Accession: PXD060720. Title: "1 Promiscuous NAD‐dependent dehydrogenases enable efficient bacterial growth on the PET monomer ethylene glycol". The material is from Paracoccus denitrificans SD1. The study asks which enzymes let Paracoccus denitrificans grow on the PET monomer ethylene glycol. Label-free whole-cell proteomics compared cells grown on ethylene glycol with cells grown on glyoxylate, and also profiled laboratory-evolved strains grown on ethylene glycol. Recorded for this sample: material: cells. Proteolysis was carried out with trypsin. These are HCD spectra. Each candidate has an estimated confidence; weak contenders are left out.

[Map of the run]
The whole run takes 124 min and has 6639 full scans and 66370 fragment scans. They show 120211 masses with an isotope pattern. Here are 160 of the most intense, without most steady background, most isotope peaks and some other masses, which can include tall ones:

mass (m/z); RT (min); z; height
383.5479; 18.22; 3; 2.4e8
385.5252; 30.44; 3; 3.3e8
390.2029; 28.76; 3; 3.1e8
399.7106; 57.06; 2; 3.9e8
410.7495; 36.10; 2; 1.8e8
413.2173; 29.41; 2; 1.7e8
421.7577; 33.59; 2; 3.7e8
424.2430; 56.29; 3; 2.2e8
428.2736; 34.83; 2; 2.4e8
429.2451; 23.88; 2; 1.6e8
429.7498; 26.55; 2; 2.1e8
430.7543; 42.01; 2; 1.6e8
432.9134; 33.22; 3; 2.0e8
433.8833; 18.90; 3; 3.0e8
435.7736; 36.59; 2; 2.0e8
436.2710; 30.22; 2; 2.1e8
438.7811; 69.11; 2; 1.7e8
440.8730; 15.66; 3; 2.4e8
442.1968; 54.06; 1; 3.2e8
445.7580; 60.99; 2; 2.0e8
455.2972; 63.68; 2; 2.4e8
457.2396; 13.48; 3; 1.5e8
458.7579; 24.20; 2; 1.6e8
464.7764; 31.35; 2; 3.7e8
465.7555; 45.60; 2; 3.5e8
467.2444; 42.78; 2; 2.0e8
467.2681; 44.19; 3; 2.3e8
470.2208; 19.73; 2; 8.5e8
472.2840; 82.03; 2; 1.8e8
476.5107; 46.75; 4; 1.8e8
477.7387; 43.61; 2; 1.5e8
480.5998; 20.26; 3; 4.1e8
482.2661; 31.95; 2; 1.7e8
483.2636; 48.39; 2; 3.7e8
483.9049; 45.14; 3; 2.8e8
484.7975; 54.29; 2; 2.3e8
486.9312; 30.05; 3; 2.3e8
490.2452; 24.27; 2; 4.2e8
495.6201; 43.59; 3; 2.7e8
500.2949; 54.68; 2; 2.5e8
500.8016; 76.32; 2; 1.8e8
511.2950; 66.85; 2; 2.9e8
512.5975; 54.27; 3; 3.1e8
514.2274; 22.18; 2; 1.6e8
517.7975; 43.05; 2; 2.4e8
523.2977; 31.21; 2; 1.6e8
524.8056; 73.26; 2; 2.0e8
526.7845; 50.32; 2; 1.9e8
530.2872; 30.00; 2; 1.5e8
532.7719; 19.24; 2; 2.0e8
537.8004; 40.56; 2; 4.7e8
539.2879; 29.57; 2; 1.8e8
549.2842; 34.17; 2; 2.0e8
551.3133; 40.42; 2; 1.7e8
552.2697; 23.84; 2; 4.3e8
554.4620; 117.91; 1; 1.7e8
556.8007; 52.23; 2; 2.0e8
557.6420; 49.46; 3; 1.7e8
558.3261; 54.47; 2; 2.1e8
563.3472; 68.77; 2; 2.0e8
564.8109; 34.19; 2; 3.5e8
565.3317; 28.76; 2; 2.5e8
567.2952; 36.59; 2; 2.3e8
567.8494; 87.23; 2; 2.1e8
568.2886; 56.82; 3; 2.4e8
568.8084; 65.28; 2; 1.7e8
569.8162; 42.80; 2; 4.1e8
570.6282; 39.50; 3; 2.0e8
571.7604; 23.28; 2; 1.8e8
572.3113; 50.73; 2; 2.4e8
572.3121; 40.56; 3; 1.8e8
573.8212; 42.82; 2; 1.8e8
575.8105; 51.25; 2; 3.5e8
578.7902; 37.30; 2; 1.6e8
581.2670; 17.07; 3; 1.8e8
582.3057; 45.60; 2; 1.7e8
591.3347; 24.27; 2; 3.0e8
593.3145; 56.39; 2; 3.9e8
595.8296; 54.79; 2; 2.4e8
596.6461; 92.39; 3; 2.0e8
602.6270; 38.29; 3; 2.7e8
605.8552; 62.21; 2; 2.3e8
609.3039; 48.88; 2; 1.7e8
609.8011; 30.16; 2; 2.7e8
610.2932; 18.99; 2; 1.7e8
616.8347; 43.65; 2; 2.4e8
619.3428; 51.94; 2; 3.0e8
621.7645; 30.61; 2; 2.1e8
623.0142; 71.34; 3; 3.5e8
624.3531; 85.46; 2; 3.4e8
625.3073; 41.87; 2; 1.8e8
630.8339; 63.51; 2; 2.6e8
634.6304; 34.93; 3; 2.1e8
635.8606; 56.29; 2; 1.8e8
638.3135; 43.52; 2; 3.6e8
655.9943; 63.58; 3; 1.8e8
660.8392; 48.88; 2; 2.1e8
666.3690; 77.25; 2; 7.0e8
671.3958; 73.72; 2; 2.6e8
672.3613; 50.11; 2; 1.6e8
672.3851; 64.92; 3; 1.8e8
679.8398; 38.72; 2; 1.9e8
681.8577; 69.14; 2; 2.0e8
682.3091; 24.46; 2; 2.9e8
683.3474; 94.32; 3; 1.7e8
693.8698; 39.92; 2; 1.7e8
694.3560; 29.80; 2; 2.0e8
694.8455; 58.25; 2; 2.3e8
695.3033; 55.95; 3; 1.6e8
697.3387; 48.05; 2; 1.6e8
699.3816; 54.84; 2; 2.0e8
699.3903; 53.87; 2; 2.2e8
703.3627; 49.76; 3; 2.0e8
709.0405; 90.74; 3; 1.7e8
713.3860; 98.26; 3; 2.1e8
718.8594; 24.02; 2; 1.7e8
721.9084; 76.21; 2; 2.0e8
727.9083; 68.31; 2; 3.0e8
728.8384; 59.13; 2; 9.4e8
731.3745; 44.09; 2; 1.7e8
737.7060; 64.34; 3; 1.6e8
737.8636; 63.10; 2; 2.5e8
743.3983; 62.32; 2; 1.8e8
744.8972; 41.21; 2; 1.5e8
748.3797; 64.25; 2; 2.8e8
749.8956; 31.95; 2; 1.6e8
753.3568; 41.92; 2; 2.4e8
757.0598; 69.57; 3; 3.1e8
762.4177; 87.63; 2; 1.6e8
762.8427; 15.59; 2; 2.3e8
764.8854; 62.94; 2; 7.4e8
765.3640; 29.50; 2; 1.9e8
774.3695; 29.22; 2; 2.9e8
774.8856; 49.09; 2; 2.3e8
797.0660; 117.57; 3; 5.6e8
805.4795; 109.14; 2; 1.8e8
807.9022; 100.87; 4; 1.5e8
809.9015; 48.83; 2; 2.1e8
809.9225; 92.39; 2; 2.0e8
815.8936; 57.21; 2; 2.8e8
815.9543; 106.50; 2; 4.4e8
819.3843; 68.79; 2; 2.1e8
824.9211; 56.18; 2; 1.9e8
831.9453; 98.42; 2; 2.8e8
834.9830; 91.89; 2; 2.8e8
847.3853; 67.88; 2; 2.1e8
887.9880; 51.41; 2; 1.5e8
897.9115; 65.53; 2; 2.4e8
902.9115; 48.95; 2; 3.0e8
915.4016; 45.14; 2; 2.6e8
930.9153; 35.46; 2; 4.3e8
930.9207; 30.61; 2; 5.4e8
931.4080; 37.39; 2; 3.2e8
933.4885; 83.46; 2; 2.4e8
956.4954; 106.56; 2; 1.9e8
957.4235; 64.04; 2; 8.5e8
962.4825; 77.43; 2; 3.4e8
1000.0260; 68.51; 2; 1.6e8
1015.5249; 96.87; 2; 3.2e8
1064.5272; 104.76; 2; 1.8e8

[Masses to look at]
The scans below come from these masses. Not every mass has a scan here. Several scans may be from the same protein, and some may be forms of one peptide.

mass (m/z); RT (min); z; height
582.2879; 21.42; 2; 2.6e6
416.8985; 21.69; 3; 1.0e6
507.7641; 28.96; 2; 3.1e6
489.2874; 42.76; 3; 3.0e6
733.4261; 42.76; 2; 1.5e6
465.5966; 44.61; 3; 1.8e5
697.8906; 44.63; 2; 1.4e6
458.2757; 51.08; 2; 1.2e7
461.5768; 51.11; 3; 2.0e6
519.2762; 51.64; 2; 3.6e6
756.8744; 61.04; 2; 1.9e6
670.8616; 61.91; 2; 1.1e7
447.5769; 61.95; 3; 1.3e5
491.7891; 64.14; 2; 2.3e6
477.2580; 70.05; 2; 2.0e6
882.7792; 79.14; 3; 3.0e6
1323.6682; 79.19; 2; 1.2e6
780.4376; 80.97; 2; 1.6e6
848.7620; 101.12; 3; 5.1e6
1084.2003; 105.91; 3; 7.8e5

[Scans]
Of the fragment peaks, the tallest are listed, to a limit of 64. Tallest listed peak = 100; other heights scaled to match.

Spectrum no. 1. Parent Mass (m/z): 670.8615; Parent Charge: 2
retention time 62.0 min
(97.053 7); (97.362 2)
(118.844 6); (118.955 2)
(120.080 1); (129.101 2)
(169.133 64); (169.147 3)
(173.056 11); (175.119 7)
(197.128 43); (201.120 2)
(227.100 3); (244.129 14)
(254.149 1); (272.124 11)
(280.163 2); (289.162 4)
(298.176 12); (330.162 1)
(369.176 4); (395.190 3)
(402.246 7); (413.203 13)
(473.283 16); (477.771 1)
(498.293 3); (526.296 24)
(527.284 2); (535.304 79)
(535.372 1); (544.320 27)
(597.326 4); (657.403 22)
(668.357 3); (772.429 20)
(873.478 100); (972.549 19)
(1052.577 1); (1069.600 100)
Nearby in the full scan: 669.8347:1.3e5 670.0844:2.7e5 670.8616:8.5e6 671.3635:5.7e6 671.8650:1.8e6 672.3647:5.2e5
First choice: DGVPVTDLAALNR (prob. 0.99)
From: NADH-quinone oxidoreductase subunit N (nuoN, A1B479)
Annotated peaks:
mz,ion
169.133,int VP-CO
173.056,b2
175.119,y1
197.128,int VP
244.129,a3
254.149,int GVP
272.124,b3
280.163,int PVT-H2O
289.162,y2
298.176,int PVT
369.176,b4
402.246,y3
413.203,int PVTD
473.283,y4
477.771,y9-H2O++
526.296,y10-H2O++
535.304,y10++
544.320,y5
597.326,int PVTDLA
657.403,y6
772.429,y7
873.478,y8
972.549,y9
1069.600,y10

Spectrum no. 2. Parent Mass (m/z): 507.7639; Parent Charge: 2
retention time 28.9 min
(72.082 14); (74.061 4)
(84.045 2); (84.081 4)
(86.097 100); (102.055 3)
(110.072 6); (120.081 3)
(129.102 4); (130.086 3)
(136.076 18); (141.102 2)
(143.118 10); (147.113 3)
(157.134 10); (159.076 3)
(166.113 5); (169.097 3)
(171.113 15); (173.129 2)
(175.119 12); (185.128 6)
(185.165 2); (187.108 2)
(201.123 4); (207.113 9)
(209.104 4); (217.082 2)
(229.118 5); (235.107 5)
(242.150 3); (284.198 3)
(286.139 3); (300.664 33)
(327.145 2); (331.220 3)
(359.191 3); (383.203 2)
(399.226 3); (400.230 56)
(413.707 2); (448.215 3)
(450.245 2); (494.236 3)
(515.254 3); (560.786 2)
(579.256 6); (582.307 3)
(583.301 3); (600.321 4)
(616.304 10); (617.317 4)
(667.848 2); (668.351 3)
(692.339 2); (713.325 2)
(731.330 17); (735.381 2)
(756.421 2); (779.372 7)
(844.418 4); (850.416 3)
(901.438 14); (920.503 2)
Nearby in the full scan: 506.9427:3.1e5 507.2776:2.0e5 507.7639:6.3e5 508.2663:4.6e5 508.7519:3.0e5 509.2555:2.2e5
First choice: LGLDTDPGAR (prob. 0.99)
From: WYL domain-containing protein (Pden_2085, A1B3T3)
Annotated peaks:
mz,ion
74.061,T immonium
86.097,L/I immonium
143.118,a2
171.113,b2
175.119,y1
201.123,int LD-CO
217.082,int DT
229.118,int LD
284.198,b3
286.139,int GLD
383.203,y4-NH3
399.226,b4
400.230,y4
413.707,y8-H2O++
515.254,y5
616.304,y6
713.325,y7-H2O
731.330,y7
844.418,y8
901.438,y9

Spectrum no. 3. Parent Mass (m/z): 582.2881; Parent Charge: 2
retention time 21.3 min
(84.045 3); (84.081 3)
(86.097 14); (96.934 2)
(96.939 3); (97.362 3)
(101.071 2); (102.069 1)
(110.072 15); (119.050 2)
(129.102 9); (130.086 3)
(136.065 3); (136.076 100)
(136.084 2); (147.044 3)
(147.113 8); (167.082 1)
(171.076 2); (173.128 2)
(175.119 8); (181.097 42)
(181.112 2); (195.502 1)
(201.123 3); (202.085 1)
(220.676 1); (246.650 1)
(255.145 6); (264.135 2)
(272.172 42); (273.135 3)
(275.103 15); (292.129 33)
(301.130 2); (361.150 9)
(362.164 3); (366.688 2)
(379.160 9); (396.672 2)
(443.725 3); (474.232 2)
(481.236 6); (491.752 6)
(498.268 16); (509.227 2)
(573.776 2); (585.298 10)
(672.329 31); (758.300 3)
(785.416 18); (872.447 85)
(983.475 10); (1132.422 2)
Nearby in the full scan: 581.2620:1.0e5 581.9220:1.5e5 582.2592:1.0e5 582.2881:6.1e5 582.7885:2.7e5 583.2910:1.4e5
First choice: YQSLSSPEPR (prob. 0.99)
From: WYL domain-containing protein (Pden_2085, A1B3T3)
Annotated peaks:
mz,ion
84.045,E-H2O immonium
86.097,L/I immonium
101.071,Q immonium
136.076,Y immonium
173.128,int SL-CO
175.119,y1
201.123,int SL
255.145,y2-NH3
264.135,a2
272.172,y2
275.103,b2-NH3
292.129,b2
361.150,b3-H2O
379.160,b3
474.232,b4-H2O
481.236,y4-NH3
491.752,y9-H2O++
498.268,y4
573.776,prec-NH3++
585.298,y5
672.329,y6
785.416,y7
872.447,y8
983.475,y9-NH3

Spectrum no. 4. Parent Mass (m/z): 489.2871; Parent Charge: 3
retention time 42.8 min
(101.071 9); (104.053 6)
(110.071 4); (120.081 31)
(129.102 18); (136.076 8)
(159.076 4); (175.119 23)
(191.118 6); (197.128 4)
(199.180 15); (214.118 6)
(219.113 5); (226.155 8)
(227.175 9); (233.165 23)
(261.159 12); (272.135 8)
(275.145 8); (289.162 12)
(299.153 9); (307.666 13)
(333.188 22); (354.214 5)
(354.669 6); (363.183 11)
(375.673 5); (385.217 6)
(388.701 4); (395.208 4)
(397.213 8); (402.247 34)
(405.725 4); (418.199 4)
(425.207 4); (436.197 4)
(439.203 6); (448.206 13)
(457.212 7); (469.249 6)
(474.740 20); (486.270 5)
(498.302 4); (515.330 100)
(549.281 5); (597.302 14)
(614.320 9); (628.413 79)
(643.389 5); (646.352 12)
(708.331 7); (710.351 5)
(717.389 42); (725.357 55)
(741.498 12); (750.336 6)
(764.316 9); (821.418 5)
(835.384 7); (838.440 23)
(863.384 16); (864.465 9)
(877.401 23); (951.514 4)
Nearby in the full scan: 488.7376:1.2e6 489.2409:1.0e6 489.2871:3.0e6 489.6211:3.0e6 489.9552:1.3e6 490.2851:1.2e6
First choice: KPQDQQIILLNR (prob. 0.99)
From: WYL domain-containing protein (Pden_2085, A1B3T3)
Annotated peaks:
mz,ion
101.071,Q immonium
175.119,y1
199.180,int II-CO
226.155,b2
227.175,int II
272.135,y2-NH3
289.162,y2
299.153,b5++
354.214,b3
354.669,b6-NH3++
363.183,b6++
385.217,y3-NH3
402.247,y3
498.302,y4-NH3
515.330,y4
597.302,b5
628.413,y5
708.331,b6-NH3
710.351,int PQDQQI
725.357,b6
741.498,y6
821.418,b7-NH3
838.440,b7

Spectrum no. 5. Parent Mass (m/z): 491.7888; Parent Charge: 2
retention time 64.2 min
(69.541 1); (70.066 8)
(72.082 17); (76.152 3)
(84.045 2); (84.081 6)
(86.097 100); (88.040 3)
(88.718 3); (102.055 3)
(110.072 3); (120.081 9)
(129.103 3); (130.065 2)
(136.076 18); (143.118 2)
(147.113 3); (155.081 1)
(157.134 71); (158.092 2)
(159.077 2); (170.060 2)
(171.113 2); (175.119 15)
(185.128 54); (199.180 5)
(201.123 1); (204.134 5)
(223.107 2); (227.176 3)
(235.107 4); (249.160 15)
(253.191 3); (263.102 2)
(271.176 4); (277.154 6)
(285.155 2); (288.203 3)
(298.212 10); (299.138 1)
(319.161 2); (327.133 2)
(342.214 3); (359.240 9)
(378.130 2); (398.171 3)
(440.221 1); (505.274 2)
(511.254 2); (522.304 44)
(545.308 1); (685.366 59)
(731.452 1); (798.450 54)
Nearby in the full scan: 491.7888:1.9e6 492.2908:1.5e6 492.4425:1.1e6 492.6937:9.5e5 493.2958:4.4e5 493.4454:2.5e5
First choice: ALLYYALR (prob. 0.99)
From: WYL domain-containing protein (Pden_2085, A1B3T3)
Annotated peaks:
mz,ion
86.097,L/I immonium
136.076,Y immonium
157.134,a2
158.092,y1-NH3
175.119,y1
185.128,b2
199.180,int LL-CO
227.176,int LL
235.107,int YA
249.160,int LY-CO
271.176,y2-NH3
277.154,int LY
288.203,y2
298.212,b3
299.138,int YY-CO
327.133,int YY
342.214,y3-NH3
359.240,y3
398.171,int YYA
440.221,int LYY
505.274,y4-NH3
511.254,int LYYA
522.304,y4
685.366,y5
798.450,y6

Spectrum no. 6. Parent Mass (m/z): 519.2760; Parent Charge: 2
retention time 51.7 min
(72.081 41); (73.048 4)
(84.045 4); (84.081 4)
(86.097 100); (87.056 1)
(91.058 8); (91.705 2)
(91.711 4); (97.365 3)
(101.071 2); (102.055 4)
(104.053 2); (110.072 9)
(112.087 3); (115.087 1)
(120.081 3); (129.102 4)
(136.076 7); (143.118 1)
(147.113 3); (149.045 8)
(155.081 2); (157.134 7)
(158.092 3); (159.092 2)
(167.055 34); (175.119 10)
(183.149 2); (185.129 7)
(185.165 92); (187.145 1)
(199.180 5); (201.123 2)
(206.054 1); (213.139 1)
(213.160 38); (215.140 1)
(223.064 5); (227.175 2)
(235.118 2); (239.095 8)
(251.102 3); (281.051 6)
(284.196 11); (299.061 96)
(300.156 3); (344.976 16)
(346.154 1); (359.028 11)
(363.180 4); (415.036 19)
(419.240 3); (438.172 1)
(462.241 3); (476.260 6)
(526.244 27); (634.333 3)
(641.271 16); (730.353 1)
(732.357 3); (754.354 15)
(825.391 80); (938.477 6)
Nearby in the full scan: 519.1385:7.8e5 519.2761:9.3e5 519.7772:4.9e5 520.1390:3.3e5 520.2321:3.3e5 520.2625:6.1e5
First choice: VIALDYGMR (prob. 0.99)
From: WYL domain-containing protein (Pden_2085, A1B3T3)
Annotated peaks:
mz,ion
72.081,V immonium
86.097,L/I immonium
104.053,M immonium
112.087,R-NH3 immonium
136.076,Y immonium
157.134,int IA-CO
158.092,y1-NH3
175.119,y1
185.129,int IA
185.165,a2
213.160,b2
284.196,b3
300.156,int ALD
346.154,y3-NH3
363.180,y3
526.244,y4
641.271,y5
754.354,y6
825.391,y7
938.477,y8

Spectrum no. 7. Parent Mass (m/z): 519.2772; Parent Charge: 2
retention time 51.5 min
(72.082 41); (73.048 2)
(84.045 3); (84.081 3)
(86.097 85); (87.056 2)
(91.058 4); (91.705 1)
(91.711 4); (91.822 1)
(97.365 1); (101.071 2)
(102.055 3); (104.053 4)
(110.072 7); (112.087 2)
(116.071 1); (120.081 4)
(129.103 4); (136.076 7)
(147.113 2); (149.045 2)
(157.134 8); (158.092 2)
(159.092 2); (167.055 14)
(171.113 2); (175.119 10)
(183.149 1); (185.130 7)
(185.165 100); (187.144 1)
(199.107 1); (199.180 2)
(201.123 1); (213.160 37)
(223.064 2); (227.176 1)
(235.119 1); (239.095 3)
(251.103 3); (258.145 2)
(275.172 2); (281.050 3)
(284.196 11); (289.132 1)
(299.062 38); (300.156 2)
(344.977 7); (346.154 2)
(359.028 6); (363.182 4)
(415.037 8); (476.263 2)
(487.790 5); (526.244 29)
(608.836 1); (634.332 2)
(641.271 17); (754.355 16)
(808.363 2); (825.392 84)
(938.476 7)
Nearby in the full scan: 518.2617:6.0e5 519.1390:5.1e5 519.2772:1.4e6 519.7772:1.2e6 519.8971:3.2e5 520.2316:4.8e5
The same precursor as scan 6 and at about the same time. The peaks in common include scan 6's b3, y1, y3, y4, y5, y6, y7 and y8.
First choice: VIALDYGMR (prob. 0.99)
From: WYL domain-containing protein (Pden_2085, A1B3T3)
Annotated peaks:
mz,ion
72.082,V immonium
86.097,L/I immonium
104.053,M immonium
112.087,R-NH3 immonium
136.076,Y immonium
157.134,int IA-CO
158.092,y1-NH3
175.119,y1
185.130,int IA
185.165,a2
213.160,b2
284.196,b3
289.132,y2-NH3
300.156,int ALD
346.154,y3-NH3
363.182,y3
526.244,y4
641.271,y5
754.355,y6
808.363,y7-NH3
825.392,y7
938.476,y8

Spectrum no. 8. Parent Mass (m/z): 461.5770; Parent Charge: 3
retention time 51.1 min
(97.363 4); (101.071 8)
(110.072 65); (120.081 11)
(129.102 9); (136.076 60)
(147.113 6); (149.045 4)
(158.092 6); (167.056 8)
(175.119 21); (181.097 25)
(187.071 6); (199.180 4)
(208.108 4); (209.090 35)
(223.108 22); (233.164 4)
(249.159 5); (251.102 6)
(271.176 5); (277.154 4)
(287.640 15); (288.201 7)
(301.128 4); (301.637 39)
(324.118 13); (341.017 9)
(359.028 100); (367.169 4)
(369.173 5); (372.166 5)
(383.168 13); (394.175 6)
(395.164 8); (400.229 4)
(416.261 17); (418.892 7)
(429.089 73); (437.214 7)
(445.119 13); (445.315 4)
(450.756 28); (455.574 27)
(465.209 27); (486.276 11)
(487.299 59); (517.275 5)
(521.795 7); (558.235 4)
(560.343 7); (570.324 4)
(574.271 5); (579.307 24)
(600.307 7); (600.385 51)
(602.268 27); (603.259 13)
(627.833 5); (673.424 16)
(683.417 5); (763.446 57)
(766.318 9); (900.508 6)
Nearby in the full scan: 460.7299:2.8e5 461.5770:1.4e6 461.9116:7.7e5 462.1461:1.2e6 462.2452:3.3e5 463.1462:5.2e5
First choice: QPDAAHYLAQLR (prob. 0.99)
From: WYL domain-containing protein (Pden_2085, A1B3T3)
Annotated peaks:
mz,ion
101.071,a1
110.072,H immonium
136.076,Y immonium
158.092,y1-NH3
175.119,y1
187.071,int DA
208.108,b2-H2O
209.090,b2-NH3
249.159,int YL-CO
271.176,y2-NH3
277.154,int YL
288.201,y2
301.128,int HY
301.637,b6-H2O++
324.118,b3-NH3
372.166,int AHY
383.168,b7-H2O++
394.175,b4-H2O
395.164,int DAAH
416.261,y3
418.892,y11+++
450.756,y7++
455.574,prec-H2O+++
465.209,b5-H2O
486.276,y8++
487.299,y4
521.795,y9++
579.307,y10++
600.385,y5
602.268,b6-H2O
627.833,y11++
763.446,y6
766.318,b7-NH3
900.508,y7

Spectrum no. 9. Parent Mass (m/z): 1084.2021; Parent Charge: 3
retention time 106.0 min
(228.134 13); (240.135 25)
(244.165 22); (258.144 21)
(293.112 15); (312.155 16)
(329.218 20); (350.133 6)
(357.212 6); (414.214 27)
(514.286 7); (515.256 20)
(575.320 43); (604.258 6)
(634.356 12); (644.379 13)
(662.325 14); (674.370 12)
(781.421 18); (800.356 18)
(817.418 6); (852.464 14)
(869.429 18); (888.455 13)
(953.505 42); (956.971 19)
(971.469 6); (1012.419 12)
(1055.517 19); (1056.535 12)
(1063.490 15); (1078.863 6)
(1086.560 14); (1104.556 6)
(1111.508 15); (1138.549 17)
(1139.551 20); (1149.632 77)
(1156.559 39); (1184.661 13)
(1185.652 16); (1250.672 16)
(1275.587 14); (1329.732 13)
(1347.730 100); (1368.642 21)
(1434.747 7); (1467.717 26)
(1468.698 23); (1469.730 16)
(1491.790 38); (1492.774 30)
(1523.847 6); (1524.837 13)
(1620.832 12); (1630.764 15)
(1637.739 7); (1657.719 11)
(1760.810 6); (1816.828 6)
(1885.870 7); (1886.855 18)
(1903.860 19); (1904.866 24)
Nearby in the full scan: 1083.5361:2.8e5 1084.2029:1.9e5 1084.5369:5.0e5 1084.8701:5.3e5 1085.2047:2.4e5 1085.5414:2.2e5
First choice: VSAVPFHMWTPDVYEGSPTPVTAFFATAPK (prob. 0.99)
From: NADH-quinone oxidoreductase subunit N (nuoN, A1B479)
Annotated peaks:
mz,ion
240.135,b3-H2O
244.165,y2
258.144,b3
293.112,int YE
312.155,int PDV
329.218,a4
350.133,int YEG
357.212,b4
575.320,y11++
604.258,int PDVYE
634.356,y6
674.370,y13++
781.421,y7
800.356,int PFHMWT
852.464,y8
869.429,b8
953.505,y9
1055.517,b9
1138.549,b10-H2O
1139.551,b10-H2O 13C
1149.632,y11
1156.559,b10
1250.672,y12
1329.732,y13-H2O
1347.730,y13
1368.642,b12
1434.747,y14
1467.717,b13
1468.698,b27++
1491.790,y15
1620.832,y16
1630.764,b14
1816.828,b16
1885.870,b17-H2O
1903.860,b17
1904.866,b17 13C

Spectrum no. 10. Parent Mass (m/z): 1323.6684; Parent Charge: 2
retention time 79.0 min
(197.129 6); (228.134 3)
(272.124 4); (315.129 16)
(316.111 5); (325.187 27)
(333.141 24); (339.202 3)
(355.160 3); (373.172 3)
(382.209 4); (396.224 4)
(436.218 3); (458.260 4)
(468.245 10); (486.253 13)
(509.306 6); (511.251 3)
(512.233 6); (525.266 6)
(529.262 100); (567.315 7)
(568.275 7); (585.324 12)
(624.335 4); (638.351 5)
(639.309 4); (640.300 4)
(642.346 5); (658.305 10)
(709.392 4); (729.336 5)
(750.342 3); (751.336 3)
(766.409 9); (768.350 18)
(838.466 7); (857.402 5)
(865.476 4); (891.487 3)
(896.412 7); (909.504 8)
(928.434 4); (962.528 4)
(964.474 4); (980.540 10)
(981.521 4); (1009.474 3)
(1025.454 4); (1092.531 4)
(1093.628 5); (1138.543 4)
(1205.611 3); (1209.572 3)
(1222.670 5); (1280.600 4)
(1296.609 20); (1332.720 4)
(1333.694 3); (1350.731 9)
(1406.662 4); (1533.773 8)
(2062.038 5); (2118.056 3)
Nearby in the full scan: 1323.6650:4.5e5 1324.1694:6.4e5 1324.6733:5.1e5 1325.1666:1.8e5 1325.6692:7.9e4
First choice: AAETLVGPVAAIEQPAEAAQAEPVQGE (prob. 0.99)
From: NADH-quinone oxidoreductase subunit N (nuoN, A1B479)
Annotated peaks:
mz,ion
197.129,int PV
228.134,int VQ
272.124,b3
315.129,y3-H2O
316.111,y3-NH3
325.187,int PVQ
333.141,y3
339.202,int PVAA
355.160,b4-H2O
373.172,b4
382.209,int PVQG
458.260,a5
468.245,b5-H2O
486.253,b5
511.251,y5-H2O
512.233,y5-NH3
529.262,y5
567.315,b6-H2O
568.275,int PAEAAQ
585.324,b6
624.335,b7-H2O
640.300,y6-H2O
642.346,b7
658.305,y6
729.336,y7
838.466,b9
857.402,y8
891.487,b10-H2O
909.504,b10
928.434,y9
962.528,b11-H2O
980.540,b11
1093.628,b12
1222.670,b13
1296.609,y13
1332.720,b14-H2O
1333.694,b14-NH3
1350.731,b14
1406.662,y14-H2O
2118.056,b22

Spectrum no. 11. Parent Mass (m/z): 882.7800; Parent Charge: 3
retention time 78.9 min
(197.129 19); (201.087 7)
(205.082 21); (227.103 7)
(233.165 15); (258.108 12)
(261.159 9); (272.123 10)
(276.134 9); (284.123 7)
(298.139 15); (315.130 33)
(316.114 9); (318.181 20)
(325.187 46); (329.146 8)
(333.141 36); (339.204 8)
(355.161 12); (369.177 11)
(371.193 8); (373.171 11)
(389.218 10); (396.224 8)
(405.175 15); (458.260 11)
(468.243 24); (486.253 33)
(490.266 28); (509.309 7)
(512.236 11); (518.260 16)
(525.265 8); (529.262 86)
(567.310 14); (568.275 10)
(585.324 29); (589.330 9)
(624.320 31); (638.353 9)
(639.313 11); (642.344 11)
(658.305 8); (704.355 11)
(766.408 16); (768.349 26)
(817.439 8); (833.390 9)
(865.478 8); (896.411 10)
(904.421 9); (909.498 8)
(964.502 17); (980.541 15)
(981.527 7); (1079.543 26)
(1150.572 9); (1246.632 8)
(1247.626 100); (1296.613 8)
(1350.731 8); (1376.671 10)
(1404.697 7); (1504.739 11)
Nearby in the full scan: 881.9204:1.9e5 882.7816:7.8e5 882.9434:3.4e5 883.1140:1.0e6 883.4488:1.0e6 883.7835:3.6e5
Same neutral mass as scan 10, in a different charge state and at about the same time. Recurring here: scan 10's b7, b10, b11, b14, y3, y5, y6 and y13.
First choice: AAETLVGPVAAIEQPAEAAQAEPVQGE (prob. 0.90)
From: NADH-quinone oxidoreductase subunit N (nuoN, A1B479)
Annotated peaks:
mz,ion
205.082,y2
272.123,b3
298.139,int PAE
315.130,y3-H2O
316.114,y3-NH3
325.187,int PVQ
329.146,int QAE
333.141,y3
339.204,int PVAA
355.161,b4-H2O
369.177,int PAEA
371.193,int IEQ
373.171,b4
458.260,a5
468.243,b5-H2O
486.253,b5
512.236,y5-NH3
529.262,y5
567.310,b6-H2O
568.275,int PAEAAQ
585.324,b6
642.344,b7
658.305,y6
909.498,b10
980.541,b11
1296.613,y13
1350.731,b14

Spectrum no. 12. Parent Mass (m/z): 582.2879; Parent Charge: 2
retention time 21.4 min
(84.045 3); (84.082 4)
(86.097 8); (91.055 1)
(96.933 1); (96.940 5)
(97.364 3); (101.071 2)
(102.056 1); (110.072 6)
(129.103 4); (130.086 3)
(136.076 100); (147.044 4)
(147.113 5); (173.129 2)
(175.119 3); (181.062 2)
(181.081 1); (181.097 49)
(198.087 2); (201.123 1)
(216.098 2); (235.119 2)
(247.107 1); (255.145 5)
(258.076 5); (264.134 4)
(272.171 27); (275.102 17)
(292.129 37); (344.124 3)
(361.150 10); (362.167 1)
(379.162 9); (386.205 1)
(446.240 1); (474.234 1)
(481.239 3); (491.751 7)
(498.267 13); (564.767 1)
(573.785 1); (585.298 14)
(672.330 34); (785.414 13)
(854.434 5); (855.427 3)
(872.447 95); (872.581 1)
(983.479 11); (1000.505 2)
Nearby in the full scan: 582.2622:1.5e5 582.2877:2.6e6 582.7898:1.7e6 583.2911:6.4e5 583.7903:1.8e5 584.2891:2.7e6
Same precursor as scan 3 and at about the same time. Recurring here: scan 3's b3, y1, y2, y4, y5, y6, y7 and y8.
First choice: YQSLSSPEPR (prob. 0.99)
From: WYL domain-containing protein (Pden_2085, A1B3T3)
Annotated peaks:
mz,ion
84.045,E-H2O immonium
86.097,L/I immonium
101.071,Q immonium
102.056,E immonium
136.076,Y immonium
173.129,int SL-CO
175.119,y1
198.087,int QS-H2O
201.123,int SL
216.098,int QS
255.145,y2-NH3
264.134,a2
272.171,y2
275.102,b2-NH3
292.129,b2
361.150,b3-H2O
379.162,b3
474.234,b4-H2O
481.239,y4-NH3
491.751,y9-H2O++
498.267,y4
585.298,y5
672.330,y6
785.414,y7
854.434,y8-H2O
855.427,y8-NH3
872.447,y8
983.479,y9-NH3
1000.505,y9

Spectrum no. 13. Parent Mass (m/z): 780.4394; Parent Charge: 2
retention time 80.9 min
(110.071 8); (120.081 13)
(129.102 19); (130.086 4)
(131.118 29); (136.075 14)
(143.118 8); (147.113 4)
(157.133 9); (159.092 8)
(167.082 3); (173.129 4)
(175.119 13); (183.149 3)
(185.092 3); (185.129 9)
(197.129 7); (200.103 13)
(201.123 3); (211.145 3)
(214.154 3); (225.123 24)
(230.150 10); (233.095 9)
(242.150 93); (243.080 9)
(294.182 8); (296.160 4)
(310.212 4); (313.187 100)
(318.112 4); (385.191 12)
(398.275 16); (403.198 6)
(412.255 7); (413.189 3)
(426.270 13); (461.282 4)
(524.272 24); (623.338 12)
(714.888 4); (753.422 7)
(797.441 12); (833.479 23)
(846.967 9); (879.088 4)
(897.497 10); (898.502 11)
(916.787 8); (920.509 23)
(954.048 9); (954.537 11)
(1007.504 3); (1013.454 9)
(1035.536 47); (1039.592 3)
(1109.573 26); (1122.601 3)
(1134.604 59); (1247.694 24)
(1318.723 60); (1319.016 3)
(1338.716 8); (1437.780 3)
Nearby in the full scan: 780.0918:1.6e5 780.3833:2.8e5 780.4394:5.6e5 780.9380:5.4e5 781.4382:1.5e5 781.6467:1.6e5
First choice: LQAIVDSPLVTEFK (prob. 0.99)
From: Delta(1)-pyrroline-2-carboxylate reductase (Pden_1185, A1B196)
Annotated peaks:
mz,ion
120.081,F immonium
129.102,y1-H2O
130.086,y1-NH3
147.113,y1
157.133,int AI-CO
167.082,int SP-H2O
173.129,int VT-CO
183.149,int PL-CO
185.092,int SP
185.129,int AI
200.103,int QA
201.123,int VT
211.145,int PL
214.154,a2
225.123,b2-NH3
242.150,b2
294.182,y2
296.160,b3-NH3
310.212,int PLV
313.187,b3
398.275,a4
412.255,int QAIV
426.270,b4
524.272,y4
623.338,y5
714.888,y13-H2O++
833.479,y7
920.509,y8
1035.536,y9
1134.604,y10
1247.694,y11
1318.723,y12

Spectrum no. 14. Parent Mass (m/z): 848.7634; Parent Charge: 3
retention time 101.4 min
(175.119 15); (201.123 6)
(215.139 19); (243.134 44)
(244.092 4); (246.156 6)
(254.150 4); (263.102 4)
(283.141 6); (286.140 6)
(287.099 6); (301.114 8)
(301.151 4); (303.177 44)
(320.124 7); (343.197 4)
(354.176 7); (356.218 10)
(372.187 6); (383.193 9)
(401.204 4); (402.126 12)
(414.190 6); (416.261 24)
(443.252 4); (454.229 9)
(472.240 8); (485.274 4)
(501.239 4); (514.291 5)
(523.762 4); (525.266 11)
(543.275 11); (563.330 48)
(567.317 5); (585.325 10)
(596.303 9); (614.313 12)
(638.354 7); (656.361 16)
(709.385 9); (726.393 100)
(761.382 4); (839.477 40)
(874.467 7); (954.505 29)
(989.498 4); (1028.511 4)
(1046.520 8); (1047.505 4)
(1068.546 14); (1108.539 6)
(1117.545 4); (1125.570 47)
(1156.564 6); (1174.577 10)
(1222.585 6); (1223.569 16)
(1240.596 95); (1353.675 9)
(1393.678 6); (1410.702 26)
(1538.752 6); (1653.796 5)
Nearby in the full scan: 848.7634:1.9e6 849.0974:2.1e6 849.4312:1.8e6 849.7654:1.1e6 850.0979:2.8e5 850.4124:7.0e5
First choice: no confident match

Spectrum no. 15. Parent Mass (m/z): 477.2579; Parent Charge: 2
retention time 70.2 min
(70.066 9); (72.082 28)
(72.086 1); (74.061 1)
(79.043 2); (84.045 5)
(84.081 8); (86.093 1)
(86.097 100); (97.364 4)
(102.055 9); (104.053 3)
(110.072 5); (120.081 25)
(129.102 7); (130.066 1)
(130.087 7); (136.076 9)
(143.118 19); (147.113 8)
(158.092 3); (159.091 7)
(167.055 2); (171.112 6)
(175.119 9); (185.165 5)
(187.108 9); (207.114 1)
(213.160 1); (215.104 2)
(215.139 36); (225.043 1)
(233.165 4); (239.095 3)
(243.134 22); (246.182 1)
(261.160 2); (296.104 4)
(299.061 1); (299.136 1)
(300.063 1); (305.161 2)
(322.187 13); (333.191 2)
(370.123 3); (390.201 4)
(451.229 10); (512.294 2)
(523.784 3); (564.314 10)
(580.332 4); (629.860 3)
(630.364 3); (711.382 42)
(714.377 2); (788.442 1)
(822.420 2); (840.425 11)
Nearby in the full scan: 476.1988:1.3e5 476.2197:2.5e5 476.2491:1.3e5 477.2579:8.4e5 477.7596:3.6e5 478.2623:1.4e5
First choice: LEFIEFR (prob. 0.99)
From: WYL domain-containing protein (Pden_2085, A1B3T3)
Annotated peaks:
mz,ion
84.045,E-H2O immonium
86.097,L/I immonium
102.055,E immonium
120.081,F immonium
158.092,y1-NH3
175.119,y1
215.139,a2
233.165,int FI-CO
243.134,b2
261.160,int FI
305.161,y2-NH3
322.187,y2
390.201,b3
451.229,y3
564.314,y4
711.382,y5
822.420,y6-H2O
840.425,y6

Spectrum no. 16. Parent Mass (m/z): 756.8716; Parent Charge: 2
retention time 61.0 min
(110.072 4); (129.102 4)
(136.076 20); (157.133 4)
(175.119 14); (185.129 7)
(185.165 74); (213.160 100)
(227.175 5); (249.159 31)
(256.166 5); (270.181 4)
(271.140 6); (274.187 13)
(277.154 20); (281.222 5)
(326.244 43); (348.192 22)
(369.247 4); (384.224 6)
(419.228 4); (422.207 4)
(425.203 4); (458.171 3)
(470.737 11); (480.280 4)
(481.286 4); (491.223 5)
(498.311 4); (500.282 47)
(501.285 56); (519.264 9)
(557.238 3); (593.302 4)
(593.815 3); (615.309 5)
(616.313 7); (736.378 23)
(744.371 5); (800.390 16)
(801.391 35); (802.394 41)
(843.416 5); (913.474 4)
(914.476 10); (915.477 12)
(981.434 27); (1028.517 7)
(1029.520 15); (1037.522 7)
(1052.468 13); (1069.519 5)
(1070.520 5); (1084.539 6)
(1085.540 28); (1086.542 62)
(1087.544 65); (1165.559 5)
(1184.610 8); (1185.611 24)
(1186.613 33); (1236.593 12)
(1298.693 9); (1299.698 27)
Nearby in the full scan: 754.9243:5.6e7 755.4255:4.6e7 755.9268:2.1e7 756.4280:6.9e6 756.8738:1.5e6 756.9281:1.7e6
First choice: YIALAPDNMVYDK (prob. 0.90)
From: WYL domain-containing protein (Pden_2085, A1B3T3)
Annotated peaks:
mz,ion
129.102,y1-H2O
136.076,Y immonium
249.159,a2
277.154,b2
348.192,b3
425.203,y3
491.223,y8++
981.434,y8
1052.468,y9
1165.559,y10
1236.593,y11

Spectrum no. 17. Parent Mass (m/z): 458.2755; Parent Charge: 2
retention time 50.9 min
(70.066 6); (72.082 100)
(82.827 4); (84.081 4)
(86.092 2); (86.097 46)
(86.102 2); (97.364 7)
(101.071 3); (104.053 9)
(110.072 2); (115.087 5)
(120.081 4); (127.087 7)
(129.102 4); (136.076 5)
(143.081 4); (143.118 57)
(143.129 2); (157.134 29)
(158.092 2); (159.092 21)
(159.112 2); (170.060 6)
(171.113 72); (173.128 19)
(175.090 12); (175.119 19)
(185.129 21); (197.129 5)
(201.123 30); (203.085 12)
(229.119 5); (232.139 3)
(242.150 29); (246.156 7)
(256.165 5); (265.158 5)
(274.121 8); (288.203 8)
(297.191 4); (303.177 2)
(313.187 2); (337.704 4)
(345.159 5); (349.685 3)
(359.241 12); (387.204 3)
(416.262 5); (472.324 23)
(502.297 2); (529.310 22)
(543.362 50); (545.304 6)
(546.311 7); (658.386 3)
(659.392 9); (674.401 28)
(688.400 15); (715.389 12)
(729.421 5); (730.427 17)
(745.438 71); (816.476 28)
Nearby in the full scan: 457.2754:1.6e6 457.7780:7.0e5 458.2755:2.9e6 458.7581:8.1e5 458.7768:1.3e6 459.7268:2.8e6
First choice: VAAMALIAR (prob. 0.95)
From: NADH-quinone oxidoreductase subunit N (nuoN, A1B479)
Annotated peaks:
mz,ion
72.082,V immonium
86.097,L/I immonium
104.053,M immonium
115.087,int AA-CO
143.081,int AA
143.118,a2
157.134,int AL-CO
158.092,y1-NH3
171.113,b2
175.090,int AM-CO
175.119,y1
185.129,int AL
203.085,int AM
242.150,b3
246.156,y2
274.121,int AAM
337.704,y6++
345.159,int AAMA
359.241,y3
387.204,int AMAL
472.324,y4
543.362,y5
674.401,y6
745.438,y7
816.476,y8

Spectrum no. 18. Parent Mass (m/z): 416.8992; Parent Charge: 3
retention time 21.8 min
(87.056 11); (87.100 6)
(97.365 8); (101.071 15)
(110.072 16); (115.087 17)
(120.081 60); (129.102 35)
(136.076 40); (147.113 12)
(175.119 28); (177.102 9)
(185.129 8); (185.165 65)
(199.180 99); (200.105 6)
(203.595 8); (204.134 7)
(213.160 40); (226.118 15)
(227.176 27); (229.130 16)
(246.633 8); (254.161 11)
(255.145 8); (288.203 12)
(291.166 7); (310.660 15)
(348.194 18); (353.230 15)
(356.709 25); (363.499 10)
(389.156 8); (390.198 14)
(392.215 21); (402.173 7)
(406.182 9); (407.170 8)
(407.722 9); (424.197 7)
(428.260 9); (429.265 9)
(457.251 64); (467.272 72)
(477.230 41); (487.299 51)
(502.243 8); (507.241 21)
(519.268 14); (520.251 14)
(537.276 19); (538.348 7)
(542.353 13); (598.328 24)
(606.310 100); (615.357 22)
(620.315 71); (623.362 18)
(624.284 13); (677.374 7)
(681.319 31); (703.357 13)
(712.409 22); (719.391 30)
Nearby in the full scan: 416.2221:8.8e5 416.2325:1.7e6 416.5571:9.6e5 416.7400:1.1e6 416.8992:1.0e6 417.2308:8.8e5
First choice: QGHTLPQAQIR (prob. 0.99)
From: Delta(1)-pyrroline-2-carboxylate reductase (Pden_1185, A1B196)
Annotated peaks:
mz,ion
101.071,a1
110.072,H immonium
175.119,y1
203.595,b4-H2O++
288.203,y2
348.194,y6-NH3++
356.709,y6++
406.182,b4-H2O
407.170,b4-NH3
424.197,b4
487.299,y4
519.268,b5-H2O
520.251,b5-NH3
537.276,b5
598.328,y5-NH3
615.357,y5
712.409,y6

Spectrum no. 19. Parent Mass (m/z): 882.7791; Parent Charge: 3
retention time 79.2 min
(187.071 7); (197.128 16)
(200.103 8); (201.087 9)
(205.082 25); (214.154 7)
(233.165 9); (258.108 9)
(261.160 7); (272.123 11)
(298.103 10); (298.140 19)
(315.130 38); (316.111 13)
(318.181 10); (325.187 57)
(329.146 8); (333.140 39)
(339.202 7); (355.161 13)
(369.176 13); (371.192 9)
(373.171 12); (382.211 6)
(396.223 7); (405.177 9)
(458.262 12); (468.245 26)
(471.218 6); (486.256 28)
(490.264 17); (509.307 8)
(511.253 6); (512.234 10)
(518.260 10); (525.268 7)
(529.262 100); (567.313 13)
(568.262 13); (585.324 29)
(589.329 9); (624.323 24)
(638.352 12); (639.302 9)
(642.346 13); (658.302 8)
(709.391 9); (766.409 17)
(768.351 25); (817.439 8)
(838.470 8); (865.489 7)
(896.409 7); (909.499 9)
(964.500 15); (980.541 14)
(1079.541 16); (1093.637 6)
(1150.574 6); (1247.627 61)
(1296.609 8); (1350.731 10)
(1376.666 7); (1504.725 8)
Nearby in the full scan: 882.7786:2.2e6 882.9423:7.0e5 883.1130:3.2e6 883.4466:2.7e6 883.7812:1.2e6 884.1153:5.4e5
The same precursor as scan 11 and at about the same time. The peaks in common include that scan's b10, b11, b14, y2, y3, y5, y6 and y13.
First choice: AAETLVGPVAAIEQPAEAAQAEPVQGE (prob. 0.99)
From: NADH-quinone oxidoreductase subunit N (nuoN, A1B479)
Annotated peaks:
mz,ion
187.071,y2-H2O
197.128,int PV
200.103,int AQ
201.087,int AE
205.082,y2
258.108,int EQ
272.123,b3
298.140,int PAE
315.130,y3-H2O
316.111,y3-NH3
325.187,int PVQ
329.146,int QAE
333.140,y3
339.202,int PVAA
355.161,b4-H2O
369.176,int PAEA
371.192,int IEQ
373.171,b4
382.211,int PVQG
458.262,a5
468.245,b5-H2O
486.256,b5
511.253,y5-H2O
512.234,y5-NH3
529.262,y5
567.313,b6-H2O
585.324,b6
642.346,b7
658.302,y6
838.470,b9
909.499,b10
980.541,b11
1296.609,y13
1350.731,b14

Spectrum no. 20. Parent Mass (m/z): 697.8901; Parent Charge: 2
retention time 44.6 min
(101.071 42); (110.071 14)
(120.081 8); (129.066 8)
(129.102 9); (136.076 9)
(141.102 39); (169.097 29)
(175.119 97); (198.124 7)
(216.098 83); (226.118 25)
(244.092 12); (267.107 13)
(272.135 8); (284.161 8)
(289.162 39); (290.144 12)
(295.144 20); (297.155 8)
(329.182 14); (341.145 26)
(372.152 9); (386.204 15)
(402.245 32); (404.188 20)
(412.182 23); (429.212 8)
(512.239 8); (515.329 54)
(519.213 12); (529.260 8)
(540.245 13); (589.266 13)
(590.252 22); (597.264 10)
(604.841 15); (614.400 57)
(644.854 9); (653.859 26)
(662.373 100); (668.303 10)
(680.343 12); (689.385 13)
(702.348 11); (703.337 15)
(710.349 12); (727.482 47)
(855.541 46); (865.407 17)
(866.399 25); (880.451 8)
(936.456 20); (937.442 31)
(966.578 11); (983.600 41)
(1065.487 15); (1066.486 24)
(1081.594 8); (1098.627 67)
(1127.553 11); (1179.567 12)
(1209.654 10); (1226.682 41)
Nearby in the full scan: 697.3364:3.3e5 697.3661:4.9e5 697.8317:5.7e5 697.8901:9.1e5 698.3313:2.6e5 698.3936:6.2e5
First choice: APQDQQIVLINR (prob. 0.99)
From: a variant or close relative of WYL domain-containing protein (Pden_2085, A1B3T3)
Annotated peaks:
mz,ion
101.071,Q immonium
141.102,a2
169.097,b2
175.119,y1
198.124,int PQ-CO
216.098,int QD-CO
226.118,int PQ
244.092,int QD
272.135,y2-NH3
289.162,y2
297.155,b3
341.145,int PQD
372.152,int QDQ
402.245,y3
412.182,b4
515.329,y4
540.245,b5
597.264,int PQDQQ
604.841,y10-H2O++
614.400,y5
653.859,y11-NH3++
662.373,y11++
668.303,b6
710.349,int PQDQQI
727.482,y6
855.541,y7
880.451,b8
966.578,y8-NH3
983.600,y8
1081.594,y9-NH3
1098.627,y9
1209.654,y10-NH3
1226.682,y10

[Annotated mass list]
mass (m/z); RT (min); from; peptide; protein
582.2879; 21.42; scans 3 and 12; YQSLSSPEPR; WYL domain-containing protein (A1B3T3)
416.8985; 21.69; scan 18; QGHTLPQAQIR; Pden_1185
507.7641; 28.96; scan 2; LGLDTDPGAR; WYL domain-containing protein (A1B3T3)
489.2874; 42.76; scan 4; KPQDQQIILLNR; WYL domain-containing protein (A1B3T3)
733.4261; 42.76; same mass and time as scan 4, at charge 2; KPQDQQIILLNR; WYL domain-containing protein (A1B3T3)
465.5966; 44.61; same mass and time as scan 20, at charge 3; APQDQQIVLINR; a variant or close relative of WYL domain-containing protein (A1B3T3)
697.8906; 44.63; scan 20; APQDQQIVLINR; a variant or close relative of WYL domain-containing protein (A1B3T3)
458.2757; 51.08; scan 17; VAAMALIAR; nuoN
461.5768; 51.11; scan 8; QPDAAHYLAQLR; WYL domain-containing protein (A1B3T3)
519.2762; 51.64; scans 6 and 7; VIALDYGMR; WYL domain-containing protein (A1B3T3)
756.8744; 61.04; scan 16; YIALAPDNMVYDK; WYL domain-containing protein (A1B3T3)
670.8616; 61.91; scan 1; DGVPVTDLAALNR; nuoN
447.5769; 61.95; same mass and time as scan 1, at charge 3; DGVPVTDLAALNR; nuoN
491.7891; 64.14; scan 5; ALLYYALR; WYL domain-containing protein (A1B3T3)
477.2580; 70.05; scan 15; LEFIEFR; WYL domain-containing protein (A1B3T3)
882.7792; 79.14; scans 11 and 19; AAETLVGPVAAIEQPAEAAQAEPVQGE; nuoN
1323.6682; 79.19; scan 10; AAETLVGPVAAIEQPAEAAQAEPVQGE; nuoN
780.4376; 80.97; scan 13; LQAIVDSPLVTEFK; Pden_1185
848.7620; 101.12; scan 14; no label; -
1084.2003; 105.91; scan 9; VSAVPFHMWTPDVYEGSPTPVTAFFATAPK; nuoN

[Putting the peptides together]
- Scans 1, 9, 10, 11, 17 and 19: 4 peptides of NADH-quinone oxidoreductase subunit N (nuoN, A1B479). These scans cover residues 218-256, 348-360 and 473-499 of its 499 residues.
- Scans 2, 3, 4, 5, 6, 7, 8, 12, 15, 16 and 20: 9 peptides of WYL domain-containing protein (Pden_2085, A1B3T3) or of its close relatives.
- Scans 13 and 18: 2 peptides of Delta(1)-pyrroline-2-carboxylate reductase (Pden_1185, A1B196). These scans cover residues 31-41 and 97-110 of its 316 residues.